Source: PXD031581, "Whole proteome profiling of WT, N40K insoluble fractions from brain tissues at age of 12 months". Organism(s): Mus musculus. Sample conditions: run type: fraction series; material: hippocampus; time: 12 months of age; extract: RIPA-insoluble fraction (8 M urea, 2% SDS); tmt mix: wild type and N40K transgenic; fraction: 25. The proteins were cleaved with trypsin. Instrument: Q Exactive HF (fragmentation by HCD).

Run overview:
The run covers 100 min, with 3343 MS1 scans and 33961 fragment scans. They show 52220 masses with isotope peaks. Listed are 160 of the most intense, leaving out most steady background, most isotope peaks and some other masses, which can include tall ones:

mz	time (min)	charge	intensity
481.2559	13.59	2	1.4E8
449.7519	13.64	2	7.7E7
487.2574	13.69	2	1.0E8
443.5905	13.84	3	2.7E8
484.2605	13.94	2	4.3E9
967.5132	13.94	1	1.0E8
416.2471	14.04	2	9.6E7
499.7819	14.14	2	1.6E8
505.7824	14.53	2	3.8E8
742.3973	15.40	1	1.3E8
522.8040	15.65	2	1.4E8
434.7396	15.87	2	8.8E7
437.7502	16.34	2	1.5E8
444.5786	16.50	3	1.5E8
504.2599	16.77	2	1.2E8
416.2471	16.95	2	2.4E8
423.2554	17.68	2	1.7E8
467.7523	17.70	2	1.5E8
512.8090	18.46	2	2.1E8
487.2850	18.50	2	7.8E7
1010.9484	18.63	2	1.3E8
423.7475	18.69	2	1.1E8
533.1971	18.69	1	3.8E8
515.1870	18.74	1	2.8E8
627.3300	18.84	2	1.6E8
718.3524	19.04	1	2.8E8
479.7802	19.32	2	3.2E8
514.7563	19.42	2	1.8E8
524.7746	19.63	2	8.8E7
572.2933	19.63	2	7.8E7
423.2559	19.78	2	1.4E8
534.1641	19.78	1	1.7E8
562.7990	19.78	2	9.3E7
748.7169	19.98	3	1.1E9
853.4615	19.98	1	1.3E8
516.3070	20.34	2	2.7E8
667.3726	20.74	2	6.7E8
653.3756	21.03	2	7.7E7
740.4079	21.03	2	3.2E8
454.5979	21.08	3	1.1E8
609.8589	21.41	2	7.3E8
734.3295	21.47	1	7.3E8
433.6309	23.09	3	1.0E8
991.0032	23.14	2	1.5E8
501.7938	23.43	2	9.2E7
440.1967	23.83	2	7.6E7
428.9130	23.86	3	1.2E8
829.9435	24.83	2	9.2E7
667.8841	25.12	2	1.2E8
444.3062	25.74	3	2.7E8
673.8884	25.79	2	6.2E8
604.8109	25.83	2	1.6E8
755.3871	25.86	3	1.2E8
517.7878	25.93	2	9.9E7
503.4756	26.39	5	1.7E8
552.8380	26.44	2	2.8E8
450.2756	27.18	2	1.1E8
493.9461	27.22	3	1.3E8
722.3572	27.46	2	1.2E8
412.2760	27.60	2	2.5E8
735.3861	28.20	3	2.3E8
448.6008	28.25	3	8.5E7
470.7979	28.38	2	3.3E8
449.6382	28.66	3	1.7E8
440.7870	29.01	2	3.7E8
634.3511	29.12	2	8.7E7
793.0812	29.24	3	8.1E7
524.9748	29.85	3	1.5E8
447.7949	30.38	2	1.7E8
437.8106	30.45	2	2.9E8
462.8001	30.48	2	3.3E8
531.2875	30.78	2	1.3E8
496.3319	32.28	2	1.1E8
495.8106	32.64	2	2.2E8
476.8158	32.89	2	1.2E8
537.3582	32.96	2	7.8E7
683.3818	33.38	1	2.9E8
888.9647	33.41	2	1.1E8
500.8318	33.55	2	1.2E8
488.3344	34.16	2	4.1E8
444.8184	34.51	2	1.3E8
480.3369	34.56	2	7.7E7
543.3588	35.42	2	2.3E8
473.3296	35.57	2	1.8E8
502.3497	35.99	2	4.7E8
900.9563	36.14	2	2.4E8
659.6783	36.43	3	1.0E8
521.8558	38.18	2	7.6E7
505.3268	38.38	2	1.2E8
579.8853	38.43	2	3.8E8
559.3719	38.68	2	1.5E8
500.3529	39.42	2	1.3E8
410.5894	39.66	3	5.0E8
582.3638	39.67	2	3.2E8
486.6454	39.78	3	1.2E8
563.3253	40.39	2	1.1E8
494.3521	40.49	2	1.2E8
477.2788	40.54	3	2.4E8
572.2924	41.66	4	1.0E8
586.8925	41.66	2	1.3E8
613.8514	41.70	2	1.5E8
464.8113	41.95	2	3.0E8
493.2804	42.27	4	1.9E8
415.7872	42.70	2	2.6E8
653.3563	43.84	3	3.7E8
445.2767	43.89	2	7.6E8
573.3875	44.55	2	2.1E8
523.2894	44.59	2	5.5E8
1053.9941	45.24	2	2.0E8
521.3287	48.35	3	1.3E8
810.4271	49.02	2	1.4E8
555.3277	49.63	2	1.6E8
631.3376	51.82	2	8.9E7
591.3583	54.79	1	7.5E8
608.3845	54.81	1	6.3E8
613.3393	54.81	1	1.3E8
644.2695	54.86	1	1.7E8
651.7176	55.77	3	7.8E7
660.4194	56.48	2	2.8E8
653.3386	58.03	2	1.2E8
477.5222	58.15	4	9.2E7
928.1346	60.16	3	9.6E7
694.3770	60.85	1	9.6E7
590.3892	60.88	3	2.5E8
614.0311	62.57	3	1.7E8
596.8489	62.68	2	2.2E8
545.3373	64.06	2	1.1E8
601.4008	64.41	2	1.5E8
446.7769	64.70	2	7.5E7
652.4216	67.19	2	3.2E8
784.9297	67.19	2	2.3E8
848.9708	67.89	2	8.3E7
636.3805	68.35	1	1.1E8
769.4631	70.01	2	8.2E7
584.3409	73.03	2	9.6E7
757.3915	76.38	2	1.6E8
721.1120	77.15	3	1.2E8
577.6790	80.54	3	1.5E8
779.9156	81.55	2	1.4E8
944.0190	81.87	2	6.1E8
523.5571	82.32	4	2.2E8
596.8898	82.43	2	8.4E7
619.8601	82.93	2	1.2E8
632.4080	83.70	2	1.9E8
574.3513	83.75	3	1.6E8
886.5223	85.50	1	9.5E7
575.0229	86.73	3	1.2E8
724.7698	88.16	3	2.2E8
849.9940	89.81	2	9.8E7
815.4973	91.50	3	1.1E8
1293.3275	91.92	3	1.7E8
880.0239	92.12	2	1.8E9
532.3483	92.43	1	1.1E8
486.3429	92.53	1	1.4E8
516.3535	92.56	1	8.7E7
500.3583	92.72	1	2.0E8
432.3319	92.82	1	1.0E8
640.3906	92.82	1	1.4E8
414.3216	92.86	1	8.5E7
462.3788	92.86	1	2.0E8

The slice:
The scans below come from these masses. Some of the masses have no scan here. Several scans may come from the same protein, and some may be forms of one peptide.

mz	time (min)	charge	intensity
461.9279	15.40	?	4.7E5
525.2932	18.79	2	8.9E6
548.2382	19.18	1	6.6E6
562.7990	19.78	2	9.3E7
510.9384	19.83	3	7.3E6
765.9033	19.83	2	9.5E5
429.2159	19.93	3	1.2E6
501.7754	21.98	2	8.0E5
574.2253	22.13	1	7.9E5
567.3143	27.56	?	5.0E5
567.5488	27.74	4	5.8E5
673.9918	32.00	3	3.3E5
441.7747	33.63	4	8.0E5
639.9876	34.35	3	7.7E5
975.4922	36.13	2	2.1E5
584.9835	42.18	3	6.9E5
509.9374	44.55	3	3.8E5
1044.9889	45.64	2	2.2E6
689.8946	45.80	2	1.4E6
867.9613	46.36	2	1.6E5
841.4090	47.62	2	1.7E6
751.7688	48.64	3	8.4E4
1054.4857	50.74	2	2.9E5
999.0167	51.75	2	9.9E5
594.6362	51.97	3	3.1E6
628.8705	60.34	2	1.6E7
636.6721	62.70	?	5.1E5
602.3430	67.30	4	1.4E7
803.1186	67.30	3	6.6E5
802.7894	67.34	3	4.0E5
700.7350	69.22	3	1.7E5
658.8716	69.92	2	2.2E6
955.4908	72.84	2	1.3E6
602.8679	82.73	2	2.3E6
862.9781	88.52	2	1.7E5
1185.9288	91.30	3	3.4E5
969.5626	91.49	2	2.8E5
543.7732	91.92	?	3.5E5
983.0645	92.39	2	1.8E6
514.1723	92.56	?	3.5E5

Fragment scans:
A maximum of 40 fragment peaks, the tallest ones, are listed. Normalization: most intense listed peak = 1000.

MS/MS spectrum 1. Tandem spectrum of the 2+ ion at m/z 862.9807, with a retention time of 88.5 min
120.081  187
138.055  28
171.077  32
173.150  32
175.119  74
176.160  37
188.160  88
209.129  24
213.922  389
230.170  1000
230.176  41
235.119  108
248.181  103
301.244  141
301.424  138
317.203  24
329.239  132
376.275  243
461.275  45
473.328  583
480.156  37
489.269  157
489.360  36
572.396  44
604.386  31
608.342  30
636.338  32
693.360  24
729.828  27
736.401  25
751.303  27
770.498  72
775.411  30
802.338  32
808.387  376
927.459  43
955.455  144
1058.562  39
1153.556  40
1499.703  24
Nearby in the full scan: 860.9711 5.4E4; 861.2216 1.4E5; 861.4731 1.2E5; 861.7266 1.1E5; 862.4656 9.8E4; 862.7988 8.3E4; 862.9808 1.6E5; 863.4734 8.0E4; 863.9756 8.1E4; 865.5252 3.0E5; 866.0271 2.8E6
Match: [+229.1629]-VC[+57.0215]FGDFPTVPK[+229.1629]
Assignment confidence: almost certain
Source protein: Zinc phosphodiesterase ELAC protein 2 (Elac2, Q80Y81)
Peaks accounted for: F immonium 120.081, whole tag 230.170, a1 301.244, b1 329.239, y1 376.275, a2 461.275, y2 473.328, internal-C[+57.0215]FGD 480.156, b2 489.269, y3 572.396, a3 608.342, b3 636.338, b4 693.360, y5 770.498, b5 808.387, a6 927.459, b6 955.455, b8 1153.556

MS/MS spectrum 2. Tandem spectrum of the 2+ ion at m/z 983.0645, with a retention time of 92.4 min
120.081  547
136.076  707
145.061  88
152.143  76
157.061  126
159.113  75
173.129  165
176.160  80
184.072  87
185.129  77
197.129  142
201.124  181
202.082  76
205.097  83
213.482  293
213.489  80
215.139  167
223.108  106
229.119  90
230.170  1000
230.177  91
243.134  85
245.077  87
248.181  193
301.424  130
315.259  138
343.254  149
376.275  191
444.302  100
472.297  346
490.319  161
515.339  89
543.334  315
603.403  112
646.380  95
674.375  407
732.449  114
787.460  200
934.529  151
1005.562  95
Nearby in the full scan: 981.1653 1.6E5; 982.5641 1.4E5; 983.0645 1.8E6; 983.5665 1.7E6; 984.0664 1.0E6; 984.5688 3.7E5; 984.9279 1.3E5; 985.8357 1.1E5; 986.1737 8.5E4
Match: [+229.1629]-LEAMLFAIDEINK[+229.1629]
Assignment confidence: almost certain
Source protein: Metabotropic glutamate receptor 3 (Grm3, Q9QYS2)
Peaks accounted for: F immonium 120.081, internal-AI 185.129, internal-ID-CO 201.124, internal-EI-CO 215.139, internal-ID 229.119, whole tag 230.170, internal-EI 243.134, internal-DE 245.077, a1 315.259, b1 343.254, y1 376.275, a2 444.302, b2 472.297, y2 490.319, a3 515.339, b3 543.334, y3 603.403, y9++ 646.380, b4 674.375, y4 732.449, b5 787.460, b6 934.529, b7 1005.562

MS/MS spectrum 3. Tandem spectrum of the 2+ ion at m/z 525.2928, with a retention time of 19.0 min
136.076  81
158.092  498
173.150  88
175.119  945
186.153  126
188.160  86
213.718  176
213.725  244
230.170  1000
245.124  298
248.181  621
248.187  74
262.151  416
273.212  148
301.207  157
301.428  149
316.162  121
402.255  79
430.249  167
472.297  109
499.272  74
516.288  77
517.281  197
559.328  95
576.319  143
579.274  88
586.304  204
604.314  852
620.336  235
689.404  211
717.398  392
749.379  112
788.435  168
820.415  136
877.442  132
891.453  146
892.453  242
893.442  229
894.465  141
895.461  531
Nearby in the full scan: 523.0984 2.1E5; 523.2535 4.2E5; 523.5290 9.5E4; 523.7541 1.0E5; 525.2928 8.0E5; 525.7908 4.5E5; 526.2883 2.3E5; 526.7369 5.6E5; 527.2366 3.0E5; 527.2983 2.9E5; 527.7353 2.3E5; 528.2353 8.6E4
Match: [+229.1629]-AESSLASR
Assignment confidence: almost certain
Source protein: Coiled-coil domain-containing protein 141 (Ccdc141, E9Q8Q6)
Peaks accounted for: y1-NH3 158.092, y1 175.119, whole tag 230.170, y2-NH3 245.124, y2 262.151, a1 273.212, b1 301.207, y3-NH3 316.162, a2 402.255, b2 430.249, b3-H2O 499.272, precursor-H2O++ 516.288, b3 517.281, a4 576.319, b4-H2O 586.304, b4 604.314, y6 620.336, a5 689.404, b5 717.398, y7 749.379, b6 788.435

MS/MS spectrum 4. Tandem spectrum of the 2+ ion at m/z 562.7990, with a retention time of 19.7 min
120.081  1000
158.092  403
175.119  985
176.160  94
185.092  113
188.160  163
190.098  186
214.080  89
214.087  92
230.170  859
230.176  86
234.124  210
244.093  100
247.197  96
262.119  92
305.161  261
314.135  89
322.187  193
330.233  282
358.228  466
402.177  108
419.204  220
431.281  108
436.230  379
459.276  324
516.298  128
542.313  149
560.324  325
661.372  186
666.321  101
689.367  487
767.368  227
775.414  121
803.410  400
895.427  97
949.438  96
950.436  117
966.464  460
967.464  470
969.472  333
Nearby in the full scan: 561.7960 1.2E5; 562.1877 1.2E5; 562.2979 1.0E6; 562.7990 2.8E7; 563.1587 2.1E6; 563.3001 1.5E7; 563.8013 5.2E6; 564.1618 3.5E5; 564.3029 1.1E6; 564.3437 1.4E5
Match: [+229.1629]-QTTENFR
Assignment confidence: almost certain
Source protein: Rho GTPase-activating protein 39 (Arhgap39, P59281)
Peaks accounted for: F immonium 120.081, y1-NH3 158.092, y1 175.119, whole tag 230.170, internal-NF-CO 234.124, internal-EN 244.093, internal-NF 262.119, y2-NH3 305.161, y2 322.187, a1 330.233, b1 358.228, y3-NH3 419.204, a2 431.281, y3 436.230, b2 459.276, b3-H2O 542.313, b3 560.324, a4 661.372, y5 666.321, b4 689.367, y6 767.368, a5 775.414, b5 803.410

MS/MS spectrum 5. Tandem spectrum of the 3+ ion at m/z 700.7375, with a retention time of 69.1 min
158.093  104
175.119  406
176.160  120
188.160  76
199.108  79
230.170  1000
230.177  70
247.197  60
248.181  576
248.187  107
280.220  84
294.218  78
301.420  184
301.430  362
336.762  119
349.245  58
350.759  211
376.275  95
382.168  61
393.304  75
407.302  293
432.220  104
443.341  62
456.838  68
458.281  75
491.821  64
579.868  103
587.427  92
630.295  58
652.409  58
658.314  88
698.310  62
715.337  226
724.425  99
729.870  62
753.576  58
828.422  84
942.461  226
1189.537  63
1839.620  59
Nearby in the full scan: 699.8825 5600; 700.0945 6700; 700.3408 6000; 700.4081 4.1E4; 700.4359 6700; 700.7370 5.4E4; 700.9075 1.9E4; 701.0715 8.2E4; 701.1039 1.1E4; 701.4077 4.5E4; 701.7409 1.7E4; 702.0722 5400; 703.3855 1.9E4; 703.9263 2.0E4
Match: [+229.1629]-K[+229.1629]LIVMDNLGPEQER
Assignment confidence: almost certain
Source protein: Signal-induced proliferation-associated 1-like protein 3 (Sipa1l3, G3X9J0)
Peaks accounted for: y1-NH3 158.093, y1 175.119, whole tag 230.170, b1++ 294.218, b2++ 350.759, b3++ 407.302, y3 432.220, b4++ 456.838, b6++ 579.868, b1 587.427, y5 658.314, y6-NH3 698.310, y6 715.337, y7 828.422, y8 942.461

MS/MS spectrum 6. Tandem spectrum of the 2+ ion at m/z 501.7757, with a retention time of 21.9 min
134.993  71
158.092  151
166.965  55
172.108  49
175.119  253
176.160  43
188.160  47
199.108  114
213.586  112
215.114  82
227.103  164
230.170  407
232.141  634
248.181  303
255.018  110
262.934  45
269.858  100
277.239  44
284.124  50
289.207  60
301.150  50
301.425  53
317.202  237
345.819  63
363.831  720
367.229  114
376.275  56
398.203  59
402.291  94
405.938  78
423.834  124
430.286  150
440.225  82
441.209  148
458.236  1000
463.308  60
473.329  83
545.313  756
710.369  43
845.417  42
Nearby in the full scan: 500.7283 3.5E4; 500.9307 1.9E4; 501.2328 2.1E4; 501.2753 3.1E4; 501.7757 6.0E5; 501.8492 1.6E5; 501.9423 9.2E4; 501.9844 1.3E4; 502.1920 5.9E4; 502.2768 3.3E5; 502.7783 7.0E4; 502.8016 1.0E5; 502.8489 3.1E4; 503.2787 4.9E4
Match: [+229.1629]-SLDPEGR
Assignment confidence: almost certain
Source protein: TBC1 domain family member 15 (Tbc1d15, Q9CXF4)
Peaks accounted for: y1-NH3 158.092, y1 175.119, internal-PE-CO 199.108, y2-NH3 215.114, internal-PE 227.103, whole tag 230.170, y2 232.141, internal-PEG 284.124, a1 289.207, b1 317.202, a2 402.291, b2 430.286, y4-H2O 440.225, y4-NH3 441.209, y4 458.236, b3 545.313

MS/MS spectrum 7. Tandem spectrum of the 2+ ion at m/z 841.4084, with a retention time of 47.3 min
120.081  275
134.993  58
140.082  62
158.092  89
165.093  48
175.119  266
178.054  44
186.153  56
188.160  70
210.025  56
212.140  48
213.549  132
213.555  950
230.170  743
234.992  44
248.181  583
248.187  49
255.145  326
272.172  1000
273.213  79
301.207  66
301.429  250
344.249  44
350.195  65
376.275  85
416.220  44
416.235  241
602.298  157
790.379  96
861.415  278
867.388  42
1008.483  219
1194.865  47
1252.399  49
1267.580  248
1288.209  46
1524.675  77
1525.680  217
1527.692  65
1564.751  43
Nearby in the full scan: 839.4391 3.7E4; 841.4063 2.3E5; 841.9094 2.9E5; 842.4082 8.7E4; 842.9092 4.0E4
Match: [+229.1629]-ADGESTAFLC[+57.0215]EPR
Assignment confidence: almost certain
Source protein: Protein TANC1 (Tanc1, Q0VGY8)
Peaks accounted for: F immonium 120.081, y1-NH3 158.092, y1 175.119, whole tag 230.170, y2-NH3 255.145, y2 272.172, a1 273.213, b1 301.207, b2 416.235, b4 602.298, b6 790.379, b7 861.415, b8 1008.483

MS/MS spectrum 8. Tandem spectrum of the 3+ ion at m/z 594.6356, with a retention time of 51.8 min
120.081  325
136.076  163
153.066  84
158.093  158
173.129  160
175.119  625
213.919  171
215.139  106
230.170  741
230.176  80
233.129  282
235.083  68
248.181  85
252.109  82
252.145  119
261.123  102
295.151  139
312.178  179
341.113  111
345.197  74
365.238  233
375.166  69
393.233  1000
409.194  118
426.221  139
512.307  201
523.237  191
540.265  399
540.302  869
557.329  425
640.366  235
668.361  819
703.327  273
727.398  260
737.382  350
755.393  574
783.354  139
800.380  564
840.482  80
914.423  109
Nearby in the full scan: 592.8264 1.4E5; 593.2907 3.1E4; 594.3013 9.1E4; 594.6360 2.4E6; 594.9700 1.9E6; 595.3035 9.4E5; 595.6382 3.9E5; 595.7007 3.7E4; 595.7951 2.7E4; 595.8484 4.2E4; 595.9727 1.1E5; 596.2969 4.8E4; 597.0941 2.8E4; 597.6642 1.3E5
Match: [+229.1629]-YFQSLNPYNNHR
Assignment confidence: almost certain
Source protein: Metabotropic glutamate receptor 3 (Grm3, Q9QYS2)
Peaks accounted for: F immonium 120.081, Y immonium 136.076, y1-NH3 158.093, y1 175.119, whole tag 230.170, internal-PY-CO 233.129, internal-NH 252.109, internal-PY 261.123, y2-NH3 295.151, y2 312.178, a1 365.238, internal-NPY 375.166, b1 393.233, y3-NH3 409.194, y3 426.221, a2 512.307, y4-NH3 523.237, y4 540.265, b2 540.302, a3 640.366, b3 668.361, y5 703.327, a4 727.398, b4-H2O 737.382, b4 755.393, y6-NH3 783.354, y6 800.380, y7 914.423

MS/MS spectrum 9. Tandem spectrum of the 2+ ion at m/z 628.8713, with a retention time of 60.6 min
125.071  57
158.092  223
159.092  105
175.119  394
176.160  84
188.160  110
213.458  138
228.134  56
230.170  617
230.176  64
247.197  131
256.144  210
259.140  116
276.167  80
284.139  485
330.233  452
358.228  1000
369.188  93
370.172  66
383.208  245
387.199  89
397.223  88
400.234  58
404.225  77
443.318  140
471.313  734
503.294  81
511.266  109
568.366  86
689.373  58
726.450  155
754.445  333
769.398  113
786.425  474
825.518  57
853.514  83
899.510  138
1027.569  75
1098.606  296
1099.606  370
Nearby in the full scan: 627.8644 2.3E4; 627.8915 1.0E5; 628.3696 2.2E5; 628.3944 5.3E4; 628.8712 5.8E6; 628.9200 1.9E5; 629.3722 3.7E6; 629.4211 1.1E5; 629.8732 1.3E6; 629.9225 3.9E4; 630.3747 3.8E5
Match: [+229.1629]-QLPWVQTR
Assignment confidence: almost certain
Source protein: Rho GTPase-activating protein 39 (Arhgap39, P59281)
Peaks accounted for: y1-NH3 158.092, W immonium 159.092, y1 175.119, internal-VQ 228.134, whole tag 230.170, internal-PW-CO 256.144, y2-NH3 259.140, y2 276.167, internal-PW 284.139, a1 330.233, b1 358.228, internal-PWV 383.208, y3-NH3 387.199, internal-LPW 397.223, y3 404.225, a2 443.318, b2 471.313, y4 503.294, internal-PWVQ 511.266, b3 568.366, y5 689.373, a4 726.450, b4 754.445, y6-NH3 769.398, y6 786.425, a5 825.518, b5 853.514, y7 899.510

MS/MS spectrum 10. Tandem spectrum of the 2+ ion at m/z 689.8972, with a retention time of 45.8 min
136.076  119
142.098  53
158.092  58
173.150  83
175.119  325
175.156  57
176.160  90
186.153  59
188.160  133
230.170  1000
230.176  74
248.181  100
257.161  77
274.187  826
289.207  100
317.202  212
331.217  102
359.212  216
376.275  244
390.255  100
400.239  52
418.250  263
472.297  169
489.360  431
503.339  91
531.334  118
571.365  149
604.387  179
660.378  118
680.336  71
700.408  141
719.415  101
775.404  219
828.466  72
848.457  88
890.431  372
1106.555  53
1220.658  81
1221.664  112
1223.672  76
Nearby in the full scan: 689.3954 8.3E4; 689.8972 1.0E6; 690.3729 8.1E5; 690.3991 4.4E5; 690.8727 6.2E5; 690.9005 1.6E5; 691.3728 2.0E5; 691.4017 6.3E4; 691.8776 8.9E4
Match: [+229.1629]-STIEDDLK[+229.1629]
Assignment confidence: highly likely
Other contenders: [+229.1629]-STLEDDLK[+229.1629] [less likely]
Source protein: Signal-induced proliferation-associated 1-like protein 3 (Sipa1l3, G3X9J0) (or a close relative)
Peaks accounted for (best match): whole tag 230.170, a1 289.207, b1 317.202, y1 376.275, a2 390.255, b2-H2O 400.239, b2 418.250, y2 489.360, a3 503.339, b3 531.334, y3 604.387, b4 660.378, y4 719.415, b5 775.404, y5 848.457, b6 890.431
Probable co-eluting peptide: [+229.1629]-ELVEAGYDVR (2+), giving y1 175.119, y2 274.187, b2 472.297, b3 571.365, y6 680.336, b4 700.408, b6 828.466, b8 1106.555

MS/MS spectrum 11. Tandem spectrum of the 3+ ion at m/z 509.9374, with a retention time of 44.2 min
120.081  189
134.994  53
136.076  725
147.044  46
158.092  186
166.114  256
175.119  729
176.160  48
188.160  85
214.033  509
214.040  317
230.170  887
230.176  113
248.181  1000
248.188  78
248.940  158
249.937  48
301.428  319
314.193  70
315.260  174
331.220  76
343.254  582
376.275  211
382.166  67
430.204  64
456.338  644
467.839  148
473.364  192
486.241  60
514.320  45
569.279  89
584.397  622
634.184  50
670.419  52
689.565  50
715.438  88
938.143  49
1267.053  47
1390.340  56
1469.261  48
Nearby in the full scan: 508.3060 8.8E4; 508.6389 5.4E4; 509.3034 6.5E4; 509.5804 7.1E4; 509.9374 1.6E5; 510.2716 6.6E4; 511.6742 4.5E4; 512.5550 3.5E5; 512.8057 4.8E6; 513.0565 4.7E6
Match: [+229.1629]-LIQMYM[+15.9949]GDRR
Assignment confidence: highly likely
Other contenders: [+229.1629]-LIQM[+15.9949]YMGDRR [less likely]
Source protein: Rho GTPase-activating protein 39 (Arhgap39, P59281)
Peaks accounted for (best match): Y immonium 136.076, y1-NH3 158.092, y2++ 166.114, y1 175.119, whole tag 230.170, y2-NH3 314.193, a1 315.260, y2 331.220, b1 343.254, b2 456.338, y4-NH3 486.241, b3 584.397, b4 715.438

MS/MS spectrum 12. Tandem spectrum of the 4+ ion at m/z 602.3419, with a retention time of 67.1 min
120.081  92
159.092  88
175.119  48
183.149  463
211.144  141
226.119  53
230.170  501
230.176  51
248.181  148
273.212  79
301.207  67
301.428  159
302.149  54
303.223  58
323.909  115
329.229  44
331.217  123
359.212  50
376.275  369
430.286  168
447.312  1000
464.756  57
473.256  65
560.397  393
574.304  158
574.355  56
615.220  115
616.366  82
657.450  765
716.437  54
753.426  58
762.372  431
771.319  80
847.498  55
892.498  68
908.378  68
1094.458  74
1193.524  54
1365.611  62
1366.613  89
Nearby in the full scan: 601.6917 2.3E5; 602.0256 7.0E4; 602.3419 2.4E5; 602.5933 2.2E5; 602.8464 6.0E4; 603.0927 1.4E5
Match: [+229.1629]-TVWHRPQNC[+57.0215]DIIPLAK[+229.1629]
Assignment confidence: almost certain
Source protein: Rho GTPase-activating protein 39 (Arhgap39, P59281)
Peaks accounted for: W immonium 159.092, internal-IP-CO 183.149, internal-IP 211.144, internal-PQ 226.119, whole tag 230.170, a1 303.223, y4++ 329.229, b1 331.217, y1 376.275, b2 430.286, y2 447.312, y3 560.397, internal-PQNC[+57.0215]D 615.220, b3 616.366, y4 657.450, b4 753.426, b10++ 762.372, b5-NH3 892.498

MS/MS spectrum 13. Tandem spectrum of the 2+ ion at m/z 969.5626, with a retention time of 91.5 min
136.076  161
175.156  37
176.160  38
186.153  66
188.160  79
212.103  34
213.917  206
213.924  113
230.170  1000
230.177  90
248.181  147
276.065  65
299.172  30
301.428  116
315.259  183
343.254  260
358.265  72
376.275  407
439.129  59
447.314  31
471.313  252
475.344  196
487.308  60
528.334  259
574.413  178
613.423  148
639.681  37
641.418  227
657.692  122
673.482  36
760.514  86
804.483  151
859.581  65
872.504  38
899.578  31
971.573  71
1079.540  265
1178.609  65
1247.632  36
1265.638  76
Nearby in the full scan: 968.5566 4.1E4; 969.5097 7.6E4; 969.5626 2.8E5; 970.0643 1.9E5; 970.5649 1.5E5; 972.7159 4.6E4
Match: [+229.1629]-LQGLYC[+57.0215]DVSVVVK[+229.1629]
Assignment confidence: almost certain
Source protein: Nucleus accumbens-associated protein 1 (Nacc1, Q7TSZ8)
Peaks accounted for: Y immonium 136.076, whole tag 230.170, internal-C[+57.0215]D 276.065, internal-QGL 299.172, a1 315.259, b1 343.254, y1-H2O 358.265, y1 376.275, internal-YC[+57.0215]D 439.129, b2 471.313, y2 475.344, b3 528.334, y3 574.413, a4 613.423, b4 641.418, y4 673.482, y5 760.514, b5 804.483, y6 859.581, b7 1079.540, b8 1178.609, b9-H2O 1247.632, b9 1265.638

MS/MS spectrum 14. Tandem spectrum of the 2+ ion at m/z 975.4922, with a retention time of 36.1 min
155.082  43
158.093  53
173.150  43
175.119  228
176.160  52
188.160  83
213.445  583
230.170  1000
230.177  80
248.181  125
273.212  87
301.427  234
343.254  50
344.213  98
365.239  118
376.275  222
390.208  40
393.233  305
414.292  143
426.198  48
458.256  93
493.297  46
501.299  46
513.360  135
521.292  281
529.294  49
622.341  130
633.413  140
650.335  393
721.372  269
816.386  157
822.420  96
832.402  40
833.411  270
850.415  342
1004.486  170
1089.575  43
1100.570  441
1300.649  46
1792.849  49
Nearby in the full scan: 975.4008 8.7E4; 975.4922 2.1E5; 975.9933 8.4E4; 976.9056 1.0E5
Match: [+229.1629]-YQEAEPGIPGSTTSQR
Assignment confidence: almost certain
Source protein: Splicing regulator ARVCF (Arvcf, P98203)
Peaks accounted for: internal-PG 155.082, y1-NH3 158.093, y1 175.119, whole tag 230.170, a1 365.239, y3 390.208, b1 393.233, a2 493.297, b2 521.292, a3 622.341, b3 650.335, b4 721.372, y8-NH3 816.386, a5 822.420, b5-H2O 832.402, y8 833.411, b5 850.415, b7 1004.486, y11 1100.570, y13 1300.649

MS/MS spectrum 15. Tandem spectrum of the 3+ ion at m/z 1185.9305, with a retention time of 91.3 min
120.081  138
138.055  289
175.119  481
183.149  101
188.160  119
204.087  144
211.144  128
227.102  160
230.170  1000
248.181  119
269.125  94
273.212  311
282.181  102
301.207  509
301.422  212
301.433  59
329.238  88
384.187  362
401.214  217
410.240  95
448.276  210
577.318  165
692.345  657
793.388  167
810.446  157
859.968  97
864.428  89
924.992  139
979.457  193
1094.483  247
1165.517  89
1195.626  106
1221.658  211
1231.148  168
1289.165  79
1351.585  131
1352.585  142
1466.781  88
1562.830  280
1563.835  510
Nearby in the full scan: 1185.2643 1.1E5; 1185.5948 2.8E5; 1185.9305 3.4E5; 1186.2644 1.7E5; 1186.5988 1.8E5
Match: [+229.1629]-AFEDTADDAGELIEERPPFPAATAPLAQPER selected as M+2
Assignment confidence: almost certain
Source protein: Splicing regulator ARVCF (Arvcf, P98203)
Peaks accounted for: F immonium 120.081, y1 175.119, internal-PL-CO 183.149, internal-PL 211.144, internal-PE 227.102, whole tag 230.170, a1 273.212, internal-APL 282.181, b1 301.207, y3-NH3 384.187, y3 401.214, internal-PLAQ 410.240, b2 448.276, b3 577.318, b4 692.345, b5 793.388, y7 810.446, y16++ 859.968, b6 864.428, b7 979.457, b8 1094.483, b9 1165.517, y12 1221.658, b11 1351.585, b11 isotope 1352.585, y15 1562.830, y15 isotope 1563.835

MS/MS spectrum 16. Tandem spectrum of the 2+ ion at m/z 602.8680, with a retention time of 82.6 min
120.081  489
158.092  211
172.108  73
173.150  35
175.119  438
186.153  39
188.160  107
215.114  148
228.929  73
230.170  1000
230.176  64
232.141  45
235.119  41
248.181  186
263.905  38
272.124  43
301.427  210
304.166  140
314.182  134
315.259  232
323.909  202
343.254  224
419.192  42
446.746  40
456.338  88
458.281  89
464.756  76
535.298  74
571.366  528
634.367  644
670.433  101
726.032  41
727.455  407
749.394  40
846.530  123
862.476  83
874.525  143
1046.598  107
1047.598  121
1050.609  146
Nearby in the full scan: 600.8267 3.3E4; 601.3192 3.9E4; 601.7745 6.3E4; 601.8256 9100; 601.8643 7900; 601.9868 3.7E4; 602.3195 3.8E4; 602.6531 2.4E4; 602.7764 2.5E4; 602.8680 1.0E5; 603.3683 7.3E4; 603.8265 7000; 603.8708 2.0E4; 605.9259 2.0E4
Match: [+229.1629]-ILDVGFVGR
Assignment confidence: almost certain
Source protein: Mitochondrial import inner membrane translocase subunit Tim29 (Timm29, Q8BGX2)
Peaks accounted for: F immonium 120.081, y1-NH3 158.092, y1 175.119, y2-NH3 215.114, whole tag 230.170, y2 232.141, internal-DVG 272.124, internal-VGF 304.166, y3-NH3 314.182, a1 315.259, b1 343.254, internal-DVGF 419.192, b2 456.338, y5 535.298, b3 571.366, y6 634.367, b4 670.433, b5 727.455, y7 749.394, a6 846.530, y8 862.476, b6 874.525

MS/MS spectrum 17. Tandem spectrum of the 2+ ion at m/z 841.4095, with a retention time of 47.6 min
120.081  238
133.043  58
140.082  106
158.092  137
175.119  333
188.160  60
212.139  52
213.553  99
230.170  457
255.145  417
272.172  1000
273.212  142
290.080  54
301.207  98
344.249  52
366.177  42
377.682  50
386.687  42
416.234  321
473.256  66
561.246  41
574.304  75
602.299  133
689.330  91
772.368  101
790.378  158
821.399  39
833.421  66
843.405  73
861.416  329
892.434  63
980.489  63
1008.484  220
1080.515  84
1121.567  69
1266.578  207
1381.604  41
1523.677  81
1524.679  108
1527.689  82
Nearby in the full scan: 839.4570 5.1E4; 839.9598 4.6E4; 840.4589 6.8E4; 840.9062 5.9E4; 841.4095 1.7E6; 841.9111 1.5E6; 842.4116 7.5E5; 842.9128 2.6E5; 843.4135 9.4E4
The same precursor as scan 7 and at about the same time. The peaks in common include that scan's b1, b2, b4, b6, b7, b8, y1 and y2.
Match: [+229.1629]-ADGESTAFLC[+57.0215]EPR
Assignment confidence: almost certain
Source protein: Protein TANC1 (Tanc1, Q0VGY8)
Peaks accounted for: F immonium 120.081, C(cam) immonium 133.043, y1-NH3 158.092, y1 175.119, whole tag 230.170, y2-NH3 255.145, y2 272.172, a1 273.212, internal-C[+57.0215]E 290.080, b1 301.207, b2 416.234, b3 473.256, y4 561.246, a4 574.304, b4 602.299, b5 689.330, b6-H2O 772.368, b6 790.378, y6 821.399, a7 833.421, b7-H2O 843.405, b7 861.416, y7 892.434, a8 980.489, b8 1008.484, y9 1080.515, b9 1121.567, y11 1266.578, y12 1381.604

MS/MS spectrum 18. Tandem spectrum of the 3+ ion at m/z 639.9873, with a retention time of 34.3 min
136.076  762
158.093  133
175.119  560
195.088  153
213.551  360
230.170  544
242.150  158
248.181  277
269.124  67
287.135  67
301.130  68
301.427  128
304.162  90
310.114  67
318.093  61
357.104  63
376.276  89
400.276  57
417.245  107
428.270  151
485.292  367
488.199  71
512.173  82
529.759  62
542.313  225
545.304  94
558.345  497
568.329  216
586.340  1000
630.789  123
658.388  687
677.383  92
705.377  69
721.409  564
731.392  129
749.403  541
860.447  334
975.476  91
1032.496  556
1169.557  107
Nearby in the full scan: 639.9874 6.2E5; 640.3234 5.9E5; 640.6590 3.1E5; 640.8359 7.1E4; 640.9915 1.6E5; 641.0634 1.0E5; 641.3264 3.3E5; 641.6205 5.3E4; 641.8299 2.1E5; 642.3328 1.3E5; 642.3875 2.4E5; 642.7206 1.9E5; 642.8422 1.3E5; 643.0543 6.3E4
Match: [+229.1629]-PTGTYHGDSDLQLER
Assignment confidence: almost certain
Source protein: Tubulin beta-4B chain (Tubb4b, P68372) (or a close relative)
Peaks accounted for: Y immonium 136.076, y1-NH3 158.093, y1 175.119, internal-HG 195.088, whole tag 230.170, internal-LQ 242.150, y2-NH3 287.135, internal-YH 301.130, y2 304.162, internal-HGD 310.114, internal-DSD 318.093, a2 400.276, y3 417.245, b2 428.270, b3 485.292, b8++ 529.759, y4 545.304, a4 558.345, b4-H2O 568.329, b4 586.340, b10++ 630.789, y5 658.388, a5 721.409, b5-H2O 731.392, b5 749.403, y7 860.447, y8 975.476, y9 1032.496, y10 1169.557

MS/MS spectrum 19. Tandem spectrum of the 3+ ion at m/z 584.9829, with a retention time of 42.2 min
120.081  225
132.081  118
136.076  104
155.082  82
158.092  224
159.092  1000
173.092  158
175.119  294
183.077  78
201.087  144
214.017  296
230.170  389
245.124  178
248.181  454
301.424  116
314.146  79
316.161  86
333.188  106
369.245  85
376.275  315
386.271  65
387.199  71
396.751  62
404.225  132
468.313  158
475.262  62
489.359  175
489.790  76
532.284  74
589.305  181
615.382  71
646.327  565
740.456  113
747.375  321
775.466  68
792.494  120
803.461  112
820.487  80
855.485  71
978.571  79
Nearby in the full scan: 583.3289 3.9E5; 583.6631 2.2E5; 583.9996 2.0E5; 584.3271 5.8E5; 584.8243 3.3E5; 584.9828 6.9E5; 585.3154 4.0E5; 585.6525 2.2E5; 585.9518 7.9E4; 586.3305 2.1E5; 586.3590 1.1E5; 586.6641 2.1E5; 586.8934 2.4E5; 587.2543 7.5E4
Match: [+229.1629]-RVFTSWTGGGAAASR
Assignment confidence: almost certain
Source protein: Protease 1 (P15636, Achromobacter lyticus), a common contaminant
Peaks accounted for: F immonium 120.081, y1-NH3 158.092, W immonium 159.092, y1 175.119, whole tag 230.170, y2-NH3 245.124, y3-NH3 316.161, y3 333.188, b1 386.271, y4-NH3 387.199, y4 404.225, b2-NH3 468.313, y5 475.262, y6 532.284, y7 589.305, b3-NH3 615.382, y8 646.327, y9 747.375, a5 792.494, b5-NH3 803.461, b5 820.487

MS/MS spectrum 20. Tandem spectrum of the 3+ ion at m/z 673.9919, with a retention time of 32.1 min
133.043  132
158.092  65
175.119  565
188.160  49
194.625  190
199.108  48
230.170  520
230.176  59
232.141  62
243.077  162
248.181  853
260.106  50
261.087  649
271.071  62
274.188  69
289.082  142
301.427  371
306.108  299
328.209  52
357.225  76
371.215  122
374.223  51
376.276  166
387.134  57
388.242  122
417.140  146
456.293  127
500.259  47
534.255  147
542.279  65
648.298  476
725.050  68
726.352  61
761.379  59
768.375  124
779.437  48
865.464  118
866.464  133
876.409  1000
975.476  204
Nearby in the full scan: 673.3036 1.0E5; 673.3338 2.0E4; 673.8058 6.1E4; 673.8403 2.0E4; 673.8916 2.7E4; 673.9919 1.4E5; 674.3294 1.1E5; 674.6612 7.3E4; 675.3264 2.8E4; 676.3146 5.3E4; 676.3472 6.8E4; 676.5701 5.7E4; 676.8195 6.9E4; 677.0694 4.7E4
Match: [+229.1629]-GSC[+57.0215]NIDVVC[+57.0215]PEGDGRR
Assignment confidence: almost certain
Source protein: Protease 1 (P15636, Achromobacter lyticus), a common contaminant
Peaks accounted for: C(cam) immonium 133.043, y1-NH3 158.092, y1 175.119, y3++ 194.625, whole tag 230.170, internal-VC[+57.0215] 260.106, y3-NH3 371.215, b2 374.223, internal-C[+57.0215]PE 387.134, y3 388.242, b3 534.255, y5-H2O 542.279, b4 648.298, b5 761.379, y7-H2O 768.375, b6 876.409, b7 975.476

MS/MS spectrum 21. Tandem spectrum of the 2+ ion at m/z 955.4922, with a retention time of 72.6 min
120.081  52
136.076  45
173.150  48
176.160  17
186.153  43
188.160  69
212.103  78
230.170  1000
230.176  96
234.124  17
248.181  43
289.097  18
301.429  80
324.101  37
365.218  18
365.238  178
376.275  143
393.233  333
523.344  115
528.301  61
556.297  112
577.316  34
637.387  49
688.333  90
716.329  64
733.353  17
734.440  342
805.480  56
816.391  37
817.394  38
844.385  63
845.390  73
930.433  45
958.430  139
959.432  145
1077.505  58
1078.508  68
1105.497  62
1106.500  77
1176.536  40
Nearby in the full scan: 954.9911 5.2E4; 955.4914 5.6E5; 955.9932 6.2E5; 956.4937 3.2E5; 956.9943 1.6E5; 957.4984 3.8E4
Match: [+229.1629]-YYC[+57.0215]QNFAPNFK[+229.1629]
Assignment confidence: almost certain
Source protein: Nucleus accumbens-associated protein 1 (Nacc1, Q7TSZ8)
Peaks accounted for: F immonium 120.081, Y immonium 136.076, internal-PN 212.103, whole tag 230.170, internal-C[+57.0215]Q 289.097, internal-YC[+57.0215] 324.101, a1 365.238, y1 376.275, b1 393.233, y2 523.344, a2 528.301, b2 556.297, y3 637.387, a3 688.333, b3 716.329, y4 734.440, y5 805.480, a4 816.391, a4 isotope 817.394, b4 844.385, a5 930.433, b5 958.430, b5 isotope 959.432, a6 1077.505, a6 isotope 1078.508, b6 1105.497, b6 isotope 1106.500, b7 1176.536

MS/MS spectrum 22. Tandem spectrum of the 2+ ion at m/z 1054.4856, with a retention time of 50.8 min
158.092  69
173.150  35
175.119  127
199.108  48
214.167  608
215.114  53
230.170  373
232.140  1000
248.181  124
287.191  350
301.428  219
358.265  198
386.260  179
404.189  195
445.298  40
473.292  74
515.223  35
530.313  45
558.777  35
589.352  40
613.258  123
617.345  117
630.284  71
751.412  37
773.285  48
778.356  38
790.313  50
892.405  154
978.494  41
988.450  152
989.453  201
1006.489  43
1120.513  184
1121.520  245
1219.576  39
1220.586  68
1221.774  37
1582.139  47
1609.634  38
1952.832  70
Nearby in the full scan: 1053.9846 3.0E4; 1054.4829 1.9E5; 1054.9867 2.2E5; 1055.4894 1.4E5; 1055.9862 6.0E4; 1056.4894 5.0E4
Match: [+229.1629]-GVSGSC[+57.0215]N[+0.9840]IDVVC[+57.0215]PEGDGR
Assignment confidence: almost certain
Source protein: Protease 1 (P15636, Achromobacter lyticus), a common contaminant
Peaks accounted for: y1-NH3 158.092, y1 175.119, y2-NH3 215.114, whole tag 230.170, y2 232.140, b1 287.191, a2 358.265, b2 386.260, y4 404.189, a3 445.298, b3 473.292, y5-H2O 515.223, b4 530.313, a5 589.352, y6-NH3 613.258, b5 617.345, y6 630.284, y7-NH3 773.285, y7 790.313, b7 892.405, y9 988.450, b9 1120.513, b9 isotope 1121.520, b10 1219.576

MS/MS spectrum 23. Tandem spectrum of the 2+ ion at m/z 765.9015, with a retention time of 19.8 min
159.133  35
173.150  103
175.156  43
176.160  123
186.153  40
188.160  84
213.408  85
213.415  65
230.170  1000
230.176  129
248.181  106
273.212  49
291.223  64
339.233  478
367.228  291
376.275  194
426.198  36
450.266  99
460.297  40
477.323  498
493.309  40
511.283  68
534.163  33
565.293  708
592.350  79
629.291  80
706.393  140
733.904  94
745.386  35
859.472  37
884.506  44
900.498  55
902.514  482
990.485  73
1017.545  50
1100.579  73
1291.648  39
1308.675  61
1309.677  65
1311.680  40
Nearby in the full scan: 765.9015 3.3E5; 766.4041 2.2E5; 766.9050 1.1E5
Match: [+229.1629]-HM[+15.9949]DPVNDTK[+229.1629]
Assignment confidence: almost certain
Source protein: Rho GTPase-activating protein 39 (Arhgap39, P59281)
Peaks accounted for: whole tag 230.170, a1 339.233, b1 367.228, y1 376.275, internal-DPVN 426.198, b2-CH4SO 450.266, y2-NH3 460.297, y2 477.323, b3-CH4SO 565.293, y3 592.350, b3 629.291, y4 706.393, precursor-CH4SO++ 733.904, y6-H2O 884.506, y6 902.514, b7-CH4SO 990.485, y7 1017.545, y8-CH4SO 1100.579

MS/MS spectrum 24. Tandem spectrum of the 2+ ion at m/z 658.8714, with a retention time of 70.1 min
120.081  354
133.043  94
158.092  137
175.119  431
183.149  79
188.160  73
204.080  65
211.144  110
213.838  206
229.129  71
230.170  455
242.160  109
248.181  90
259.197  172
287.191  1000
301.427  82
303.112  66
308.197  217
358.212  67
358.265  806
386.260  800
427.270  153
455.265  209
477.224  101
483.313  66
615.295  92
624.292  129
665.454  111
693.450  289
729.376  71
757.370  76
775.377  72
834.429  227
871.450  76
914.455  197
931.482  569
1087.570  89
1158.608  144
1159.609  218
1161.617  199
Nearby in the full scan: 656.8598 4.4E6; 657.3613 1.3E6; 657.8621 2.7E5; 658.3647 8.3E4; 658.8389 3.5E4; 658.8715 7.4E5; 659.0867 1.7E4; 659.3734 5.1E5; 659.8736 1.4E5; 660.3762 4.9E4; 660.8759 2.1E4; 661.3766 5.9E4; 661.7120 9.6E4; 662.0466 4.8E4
Match: [+229.1629]-GVPPLFC[+57.0215]AAR
Assignment confidence: almost certain
Source protein: Protein TANC1 (Tanc1, Q0VGY8)
Peaks accounted for: F immonium 120.081, C(cam) immonium 133.043, y1-NH3 158.092, y1 175.119, internal-PL-CO 183.149, internal-PL 211.144, y2-NH3 229.129, whole tag 230.170, a1 259.197, b1 287.191, internal-C[+57.0215]AA 303.112, internal-PPL 308.197, internal-PLF 358.212, a2 358.265, b2 386.260, internal-PPLF 455.265, y4 477.224, b3 483.313, internal-PPLFC[+57.0215] 615.295, y5 624.292, a5 665.454, b5 693.450, y7 834.429, y8-NH3 914.455, y8 931.482

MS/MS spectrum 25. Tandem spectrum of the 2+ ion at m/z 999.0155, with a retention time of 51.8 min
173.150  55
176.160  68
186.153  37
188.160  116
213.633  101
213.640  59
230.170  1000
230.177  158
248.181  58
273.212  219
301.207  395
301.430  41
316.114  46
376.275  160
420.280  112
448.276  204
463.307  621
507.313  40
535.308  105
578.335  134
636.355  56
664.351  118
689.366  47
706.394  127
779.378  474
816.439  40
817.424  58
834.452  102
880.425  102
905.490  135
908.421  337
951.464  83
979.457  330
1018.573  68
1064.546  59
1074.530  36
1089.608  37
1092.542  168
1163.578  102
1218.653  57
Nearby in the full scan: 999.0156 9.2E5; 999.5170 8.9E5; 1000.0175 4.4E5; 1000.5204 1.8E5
Match: [+229.1629]-AFSEDEALAQQDSK[+229.1629]
Assignment confidence: almost certain
Source protein: Rho GTPase-activating protein 39 (Arhgap39, P59281)
Peaks accounted for: whole tag 230.170, a1 273.212, b1 301.207, internal-DEA 316.114, y1 376.275, a2 420.280, b2 448.276, y2 463.307, a3 507.313, b3 535.308, y3 578.335, a4 636.355, b4 664.351, y4-NH3 689.366, y4 706.394, b5 779.378, y5-H2O 816.439, y5-NH3 817.424, y5 834.452, a6 880.425, y6 905.490, b6 908.421, a7 951.464, b7 979.457, y7 1018.573, a8 1064.546, b8-H2O 1074.530, y8 1089.608, b8 1092.542, b9 1163.578, y9 1218.653

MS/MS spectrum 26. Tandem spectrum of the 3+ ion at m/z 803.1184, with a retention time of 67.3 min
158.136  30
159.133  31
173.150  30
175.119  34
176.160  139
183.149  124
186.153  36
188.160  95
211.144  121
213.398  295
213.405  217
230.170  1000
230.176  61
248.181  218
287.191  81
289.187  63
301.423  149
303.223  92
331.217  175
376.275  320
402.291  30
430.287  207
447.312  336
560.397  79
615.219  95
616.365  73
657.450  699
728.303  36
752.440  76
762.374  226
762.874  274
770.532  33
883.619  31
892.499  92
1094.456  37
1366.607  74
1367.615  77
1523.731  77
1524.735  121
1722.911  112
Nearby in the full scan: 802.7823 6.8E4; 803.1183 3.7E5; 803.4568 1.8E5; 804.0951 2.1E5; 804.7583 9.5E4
Match: [+229.1629]-TVWHRPQNC[+57.0215]DIIPLAK[+229.1629] selected as M+1
Assignment confidence: more likely than not
Other contenders: [+229.1629]-TVWHRPQN[+0.9840]C[+57.0215]DIIPLAK[+229.1629] [less likely]; [+229.1629]-TVWHRPQ[+0.9840]NC[+57.0215]DIIPLAK[+229.1629] [less likely]
Source protein: Rho GTPase-activating protein 39 (Arhgap39, P59281)
Peaks accounted for (best match): internal-IP-CO 183.149, internal-IP 211.144, whole tag 230.170, a1 303.223, b1 331.217, y1 376.275, a2 402.291, b2 430.287, y2 447.312, y3 560.397, internal-PQNC[+57.0215]D 615.219, b3 616.365, y4 657.450, internal-PQNC[+57.0215]DI 728.303, b10++ 762.374, b10++ isotope 762.874, y5 770.532, y6 883.619, b5-NH3 892.499, b10 1523.731, b10 isotope 1524.735

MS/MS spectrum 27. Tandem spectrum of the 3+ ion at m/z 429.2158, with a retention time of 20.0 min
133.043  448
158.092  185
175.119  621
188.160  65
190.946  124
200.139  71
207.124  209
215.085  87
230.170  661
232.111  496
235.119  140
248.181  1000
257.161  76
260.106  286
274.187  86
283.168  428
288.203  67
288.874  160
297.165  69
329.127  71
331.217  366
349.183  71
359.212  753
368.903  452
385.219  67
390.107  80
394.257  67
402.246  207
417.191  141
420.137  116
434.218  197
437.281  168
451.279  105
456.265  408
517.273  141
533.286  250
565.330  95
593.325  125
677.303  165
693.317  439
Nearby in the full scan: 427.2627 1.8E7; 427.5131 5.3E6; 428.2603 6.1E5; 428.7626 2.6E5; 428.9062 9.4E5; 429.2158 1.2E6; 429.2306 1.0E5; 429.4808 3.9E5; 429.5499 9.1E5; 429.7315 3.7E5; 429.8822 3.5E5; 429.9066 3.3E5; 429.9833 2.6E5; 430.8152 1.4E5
Match: [+229.1629]-EPHC[+57.0215]VC[+57.0215]VR
Assignment confidence: almost certain
Source protein: Neuferricin (Cyb5d2, Q5SSH8)
Peaks accounted for: C(cam) immonium 133.043, y1-NH3 158.092, y1 175.119, whole tag 230.170, y2-NH3 257.161, y2 274.187, b3++ 297.165, a1 331.217, b1 359.212, y3-NH3 417.191, internal-C[+57.0215]VC[+57.0215] 420.137, y3 434.218, b2 456.265, y4 533.286, a3 565.330, b3 593.325, y5 693.317

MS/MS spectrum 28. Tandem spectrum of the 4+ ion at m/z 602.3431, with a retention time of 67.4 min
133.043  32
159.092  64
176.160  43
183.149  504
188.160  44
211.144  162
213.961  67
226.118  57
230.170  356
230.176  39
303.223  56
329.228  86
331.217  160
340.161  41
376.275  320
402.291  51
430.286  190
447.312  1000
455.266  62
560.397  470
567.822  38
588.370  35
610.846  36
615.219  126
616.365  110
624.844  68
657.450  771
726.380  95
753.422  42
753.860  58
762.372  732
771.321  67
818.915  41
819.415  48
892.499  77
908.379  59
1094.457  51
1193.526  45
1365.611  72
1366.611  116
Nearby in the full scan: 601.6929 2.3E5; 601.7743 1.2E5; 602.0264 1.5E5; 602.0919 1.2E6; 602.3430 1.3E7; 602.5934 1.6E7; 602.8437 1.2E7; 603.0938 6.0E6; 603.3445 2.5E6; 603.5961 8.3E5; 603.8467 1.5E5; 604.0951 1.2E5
Same precursor as scan 12 and at about the same time. Recurring here: scan 12's b3, b4, b10++, y1, y2, y3, y4 and y4++.
Match: [+229.1629]-TVWHRPQNC[+57.0215]DIIPLAK[+229.1629]
Assignment confidence: almost certain
Source protein: Rho GTPase-activating protein 39 (Arhgap39, P59281)
Peaks accounted for: C(cam) immonium 133.043, W immonium 159.092, internal-IP-CO 183.149, internal-IP 211.144, internal-PQ 226.118, whole tag 230.170, a1 303.223, y4++ 329.228, b1 331.217, internal-PQN 340.161, y1 376.275, a2 402.291, b2 430.286, y2 447.312, b5++ 455.266, y3 560.397, b7++ 567.822, a3 588.370, internal-PQNC[+57.0215]D 615.219, b3 616.365, b8++ 624.844, y4 657.450, b4 753.422, b10-NH3++ 753.860, b10++ 762.372, b11++ 818.915, b11++ isotope 819.415, b5-NH3 892.499

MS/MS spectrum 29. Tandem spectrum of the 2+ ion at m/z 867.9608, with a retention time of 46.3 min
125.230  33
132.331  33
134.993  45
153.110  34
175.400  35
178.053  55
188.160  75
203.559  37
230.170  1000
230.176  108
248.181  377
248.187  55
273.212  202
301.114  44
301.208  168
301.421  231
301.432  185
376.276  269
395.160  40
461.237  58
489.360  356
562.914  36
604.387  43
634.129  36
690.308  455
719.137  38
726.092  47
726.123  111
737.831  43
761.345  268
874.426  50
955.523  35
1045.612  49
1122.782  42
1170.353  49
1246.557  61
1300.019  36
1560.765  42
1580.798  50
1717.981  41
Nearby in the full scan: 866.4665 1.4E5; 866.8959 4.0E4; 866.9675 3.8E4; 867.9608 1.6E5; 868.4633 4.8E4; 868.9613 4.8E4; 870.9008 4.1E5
Match: [+229.1629]-AC[+57.0215]GGDAIQEDLK[+229.1629]
Assignment confidence: almost certain
Source protein: F-actin-uncapping protein LRRC16A (Carmil1, Q6EDY6)
Peaks accounted for: whole tag 230.170, a1 273.212, internal-GGDA 301.114, b1 301.208, y1 376.276, b2 461.237, y2 489.360, y3 604.387, b5 690.308, b6 761.345, b7 874.426, y7 1045.612, b10 1246.557

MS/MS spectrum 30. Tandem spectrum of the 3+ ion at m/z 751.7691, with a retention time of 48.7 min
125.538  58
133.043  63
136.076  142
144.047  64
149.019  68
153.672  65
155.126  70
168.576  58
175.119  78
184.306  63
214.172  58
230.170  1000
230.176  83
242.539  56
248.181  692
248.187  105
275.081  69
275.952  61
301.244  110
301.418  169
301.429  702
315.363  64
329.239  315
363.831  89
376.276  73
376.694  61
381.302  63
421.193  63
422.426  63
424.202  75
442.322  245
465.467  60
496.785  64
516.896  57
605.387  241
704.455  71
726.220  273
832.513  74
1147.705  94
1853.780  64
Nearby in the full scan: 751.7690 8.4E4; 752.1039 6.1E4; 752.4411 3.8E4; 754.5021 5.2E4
Match: [+229.1629]-VIYVQNC[+57.0215]PETSK[+229.1629]K[+229.1629]
Assignment confidence: almost certain
Source protein: E3 ubiquitin-protein ligase MARCHF8 (Marchf8, Q9DBD2)
Peaks accounted for: C(cam) immonium 133.043, Y immonium 136.076, whole tag 230.170, a1 301.244, b1 329.239, y1 376.276, b2 442.322, b3 605.387, b4 704.455, b5 832.513, y6 1147.705

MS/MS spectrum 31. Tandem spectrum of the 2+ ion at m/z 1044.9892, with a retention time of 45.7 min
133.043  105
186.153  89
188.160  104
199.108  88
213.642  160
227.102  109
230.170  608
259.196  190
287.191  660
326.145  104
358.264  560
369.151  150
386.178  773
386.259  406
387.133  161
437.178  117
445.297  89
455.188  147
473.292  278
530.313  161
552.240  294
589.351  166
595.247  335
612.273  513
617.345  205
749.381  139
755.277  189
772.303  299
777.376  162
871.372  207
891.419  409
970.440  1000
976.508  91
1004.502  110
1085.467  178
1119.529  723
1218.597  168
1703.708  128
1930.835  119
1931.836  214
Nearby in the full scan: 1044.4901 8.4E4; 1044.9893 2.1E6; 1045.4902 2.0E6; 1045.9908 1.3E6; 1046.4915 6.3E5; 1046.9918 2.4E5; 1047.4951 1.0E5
Compared with scan 22, the neutral mass is about 18.99 Da lighter. The peaks in common include scan 22's b1, b2, b3, b4 and b5.
Match: [+229.1629]-GVSGSC[+57.0215]NIDVVC[+57.0215]PEGD[-18.0106]GR
Assignment confidence: highly likely
Source protein: Protease 1 (P15636, Achromobacter lyticus), a common contaminant
Peaks accounted for: C(cam) immonium 133.043, internal-PE-CO 199.108, internal-PE 227.102, whole tag 230.170, a1 259.196, b1 287.191, a2 358.264, y4-NH3 369.151, y4 386.178, b2 386.259, internal-C[+57.0215]PE 387.133, a3 445.297, b3 473.292, b4 530.313, a5 589.351, y6-NH3 595.247, y6 612.273, b5 617.345, a6 749.381, y7-NH3 755.277, y7 772.303, b6 777.376, y8 871.372, b7 891.419, y9 970.440, a8 976.508, b8 1004.502, y10 1085.467, b9 1119.529, b10 1218.597, y16 1703.708

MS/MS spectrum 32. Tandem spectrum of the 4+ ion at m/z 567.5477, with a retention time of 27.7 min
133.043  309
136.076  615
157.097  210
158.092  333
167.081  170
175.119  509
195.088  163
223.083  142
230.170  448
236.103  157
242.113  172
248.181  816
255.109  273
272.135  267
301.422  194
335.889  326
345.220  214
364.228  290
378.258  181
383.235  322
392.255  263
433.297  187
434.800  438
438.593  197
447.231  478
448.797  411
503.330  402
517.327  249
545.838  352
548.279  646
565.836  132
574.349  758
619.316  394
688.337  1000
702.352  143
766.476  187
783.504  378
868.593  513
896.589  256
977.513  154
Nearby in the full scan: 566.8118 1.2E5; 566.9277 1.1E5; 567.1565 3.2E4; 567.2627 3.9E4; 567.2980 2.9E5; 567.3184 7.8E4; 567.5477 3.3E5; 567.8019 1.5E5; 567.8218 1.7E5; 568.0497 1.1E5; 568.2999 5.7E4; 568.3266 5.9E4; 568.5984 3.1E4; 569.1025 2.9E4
Match: no peptide assigned

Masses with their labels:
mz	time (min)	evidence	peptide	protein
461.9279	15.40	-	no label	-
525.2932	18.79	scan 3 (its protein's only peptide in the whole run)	[+229.1629]-AESSLASR	Ccdc141 (rests on one peptide)
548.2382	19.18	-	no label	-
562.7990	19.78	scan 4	[+229.1629]-QTTENFR	Arhgap39
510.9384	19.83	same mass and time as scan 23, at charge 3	[+229.1629]-HM[+15.9949]DPVNDTK[+229.1629]	Arhgap39
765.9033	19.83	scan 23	[+229.1629]-HM[+15.9949]DPVNDTK[+229.1629]	Arhgap39
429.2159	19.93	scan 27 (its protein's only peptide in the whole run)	[+229.1629]-EPHC[+57.0215]VC[+57.0215]VR	Cyb5d2 (rests on one peptide)
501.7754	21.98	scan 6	[+229.1629]-SLDPEGR	Tbc1d15
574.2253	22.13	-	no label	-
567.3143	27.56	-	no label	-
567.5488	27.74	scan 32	no label	-
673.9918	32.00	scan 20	[+229.1629]-GSC[+57.0215]NIDVVC[+57.0215]PEGDGRR	Protease 1 (P15636) of Achromobacter lyticus, a contaminant
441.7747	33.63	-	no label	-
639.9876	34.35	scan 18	[+229.1629]-PTGTYHGDSDLQLER	Tubb4b (or a close relative)
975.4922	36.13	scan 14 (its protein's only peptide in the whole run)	[+229.1629]-YQEAEPGIPGSTTSQR	Arvcf (rests on one peptide)
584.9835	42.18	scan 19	[+229.1629]-RVFTSWTGGGAAASR	Protease 1 (P15636) of Achromobacter lyticus, a contaminant
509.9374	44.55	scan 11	[+229.1629]-LIQMYM[+15.9949]GDRR (site uncertain)	Arhgap39
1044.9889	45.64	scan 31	[+229.1629]-GVSGSC[+57.0215]NIDVVC[+57.0215]PEGD[-18.0106]GR	Protease 1 (P15636) of Achromobacter lyticus, a contaminant
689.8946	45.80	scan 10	[+229.1629]-STIEDDLK[+229.1629]	Sipa1l3 (or a close relative)
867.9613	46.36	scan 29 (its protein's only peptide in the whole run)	[+229.1629]-AC[+57.0215]GGDAIQEDLK[+229.1629]	Carmil1 (rests on one peptide)
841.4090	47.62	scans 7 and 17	[+229.1629]-ADGESTAFLC[+57.0215]EPR	Tanc1
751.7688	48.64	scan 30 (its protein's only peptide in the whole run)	[+229.1629]-VIYVQNC[+57.0215]PETSK[+229.1629]K[+229.1629]	Marchf8 (rests on one peptide)
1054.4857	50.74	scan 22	[+229.1629]-GVSGSC[+57.0215]N[+0.9840]IDVVC[+57.0215]PEGDGR	Protease 1 (P15636) of Achromobacter lyticus, a contaminant
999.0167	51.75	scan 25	[+229.1629]-AFSEDEALAQQDSK[+229.1629]	Arhgap39
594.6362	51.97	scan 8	[+229.1629]-YFQSLNPYNNHR	Grm3
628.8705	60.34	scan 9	[+229.1629]-QLPWVQTR	Arhgap39
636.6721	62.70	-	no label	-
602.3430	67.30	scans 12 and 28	[+229.1629]-TVWHRPQNC[+57.0215]DIIPLAK[+229.1629]	Arhgap39
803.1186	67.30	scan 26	[+229.1629]-TVWHRPQNC[+57.0215]DIIPLAK[+229.1629] selected as M+1 (uncertain)	Arhgap39
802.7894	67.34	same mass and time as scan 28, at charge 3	[+229.1629]-TVWHRPQNC[+57.0215]DIIPLAK[+229.1629]	Arhgap39
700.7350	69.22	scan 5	[+229.1629]-K[+229.1629]LIVMDNLGPEQER	Sipa1l3
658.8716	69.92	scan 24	[+229.1629]-GVPPLFC[+57.0215]AAR	Tanc1
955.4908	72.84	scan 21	[+229.1629]-YYC[+57.0215]QNFAPNFK[+229.1629]	Nacc1
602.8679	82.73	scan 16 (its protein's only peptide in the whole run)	[+229.1629]-ILDVGFVGR	Timm29 (rests on one peptide)
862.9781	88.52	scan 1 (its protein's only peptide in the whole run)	[+229.1629]-VC[+57.0215]FGDFPTVPK[+229.1629]	Elac2 (rests on one peptide)
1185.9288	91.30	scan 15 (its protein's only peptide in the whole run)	[+229.1629]-AFEDTADDAGELIEERPPFPAATAPLAQPER selected as M+2	Arvcf (rests on one peptide)
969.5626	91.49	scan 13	[+229.1629]-LQGLYC[+57.0215]DVSVVVK[+229.1629]	Nacc1
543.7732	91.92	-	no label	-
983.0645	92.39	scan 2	[+229.1629]-LEAMLFAIDEINK[+229.1629]	Grm3
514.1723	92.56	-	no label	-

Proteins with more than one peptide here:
- Scans 2 and 8: 2 peptides of Metabotropic glutamate receptor 3 (Grm3, Q9QYS2). These scans cover residues 69-81 and 336-347 of its 879 residues.
- Scans 4, 9, 11, 12, 23, 25, 26 and 28: 6 peptides of Rho GTPase-activating protein 39 (Arhgap39, P59281). These scans cover residues 90-105, 595-608, 742-751, 784-790, 825-833 and 931-938 of its 1107 residues.
- Scans 5 and 10: 2 peptides of Signal-induced proliferation-associated 1-like protein 3 (Sipa1l3, G3X9J0). These scans cover residues 1502-1523 of its 1776 residues. 1 of the peptides could also come from a close relative.
- Scans 7, 17 and 24: 2 peptides of Protein TANC1 (Tanc1, Q0VGY8). These scans cover residues 822-834 and 1109-1118 of its 1856 residues.
- Scans 13 and 21: 2 peptides of Nucleus accumbens-associated protein 1 (Nacc1, Q7TSZ8). These scans cover residues 25-37 and 428-438 of its 514 residues.
- Scans 14 and 15: 2 peptides of Splicing regulator ARVCF (Arvcf, P98203). These scans cover residues 302-332 and 594-609 of its 962 residues.
- Scans 19, 20, 22 and 31: 3 peptides of Protease 1 (P15636, Achromobacter lyticus), a common contaminant. These scans cover residues 206-224 and 434-448 of its 653 residues.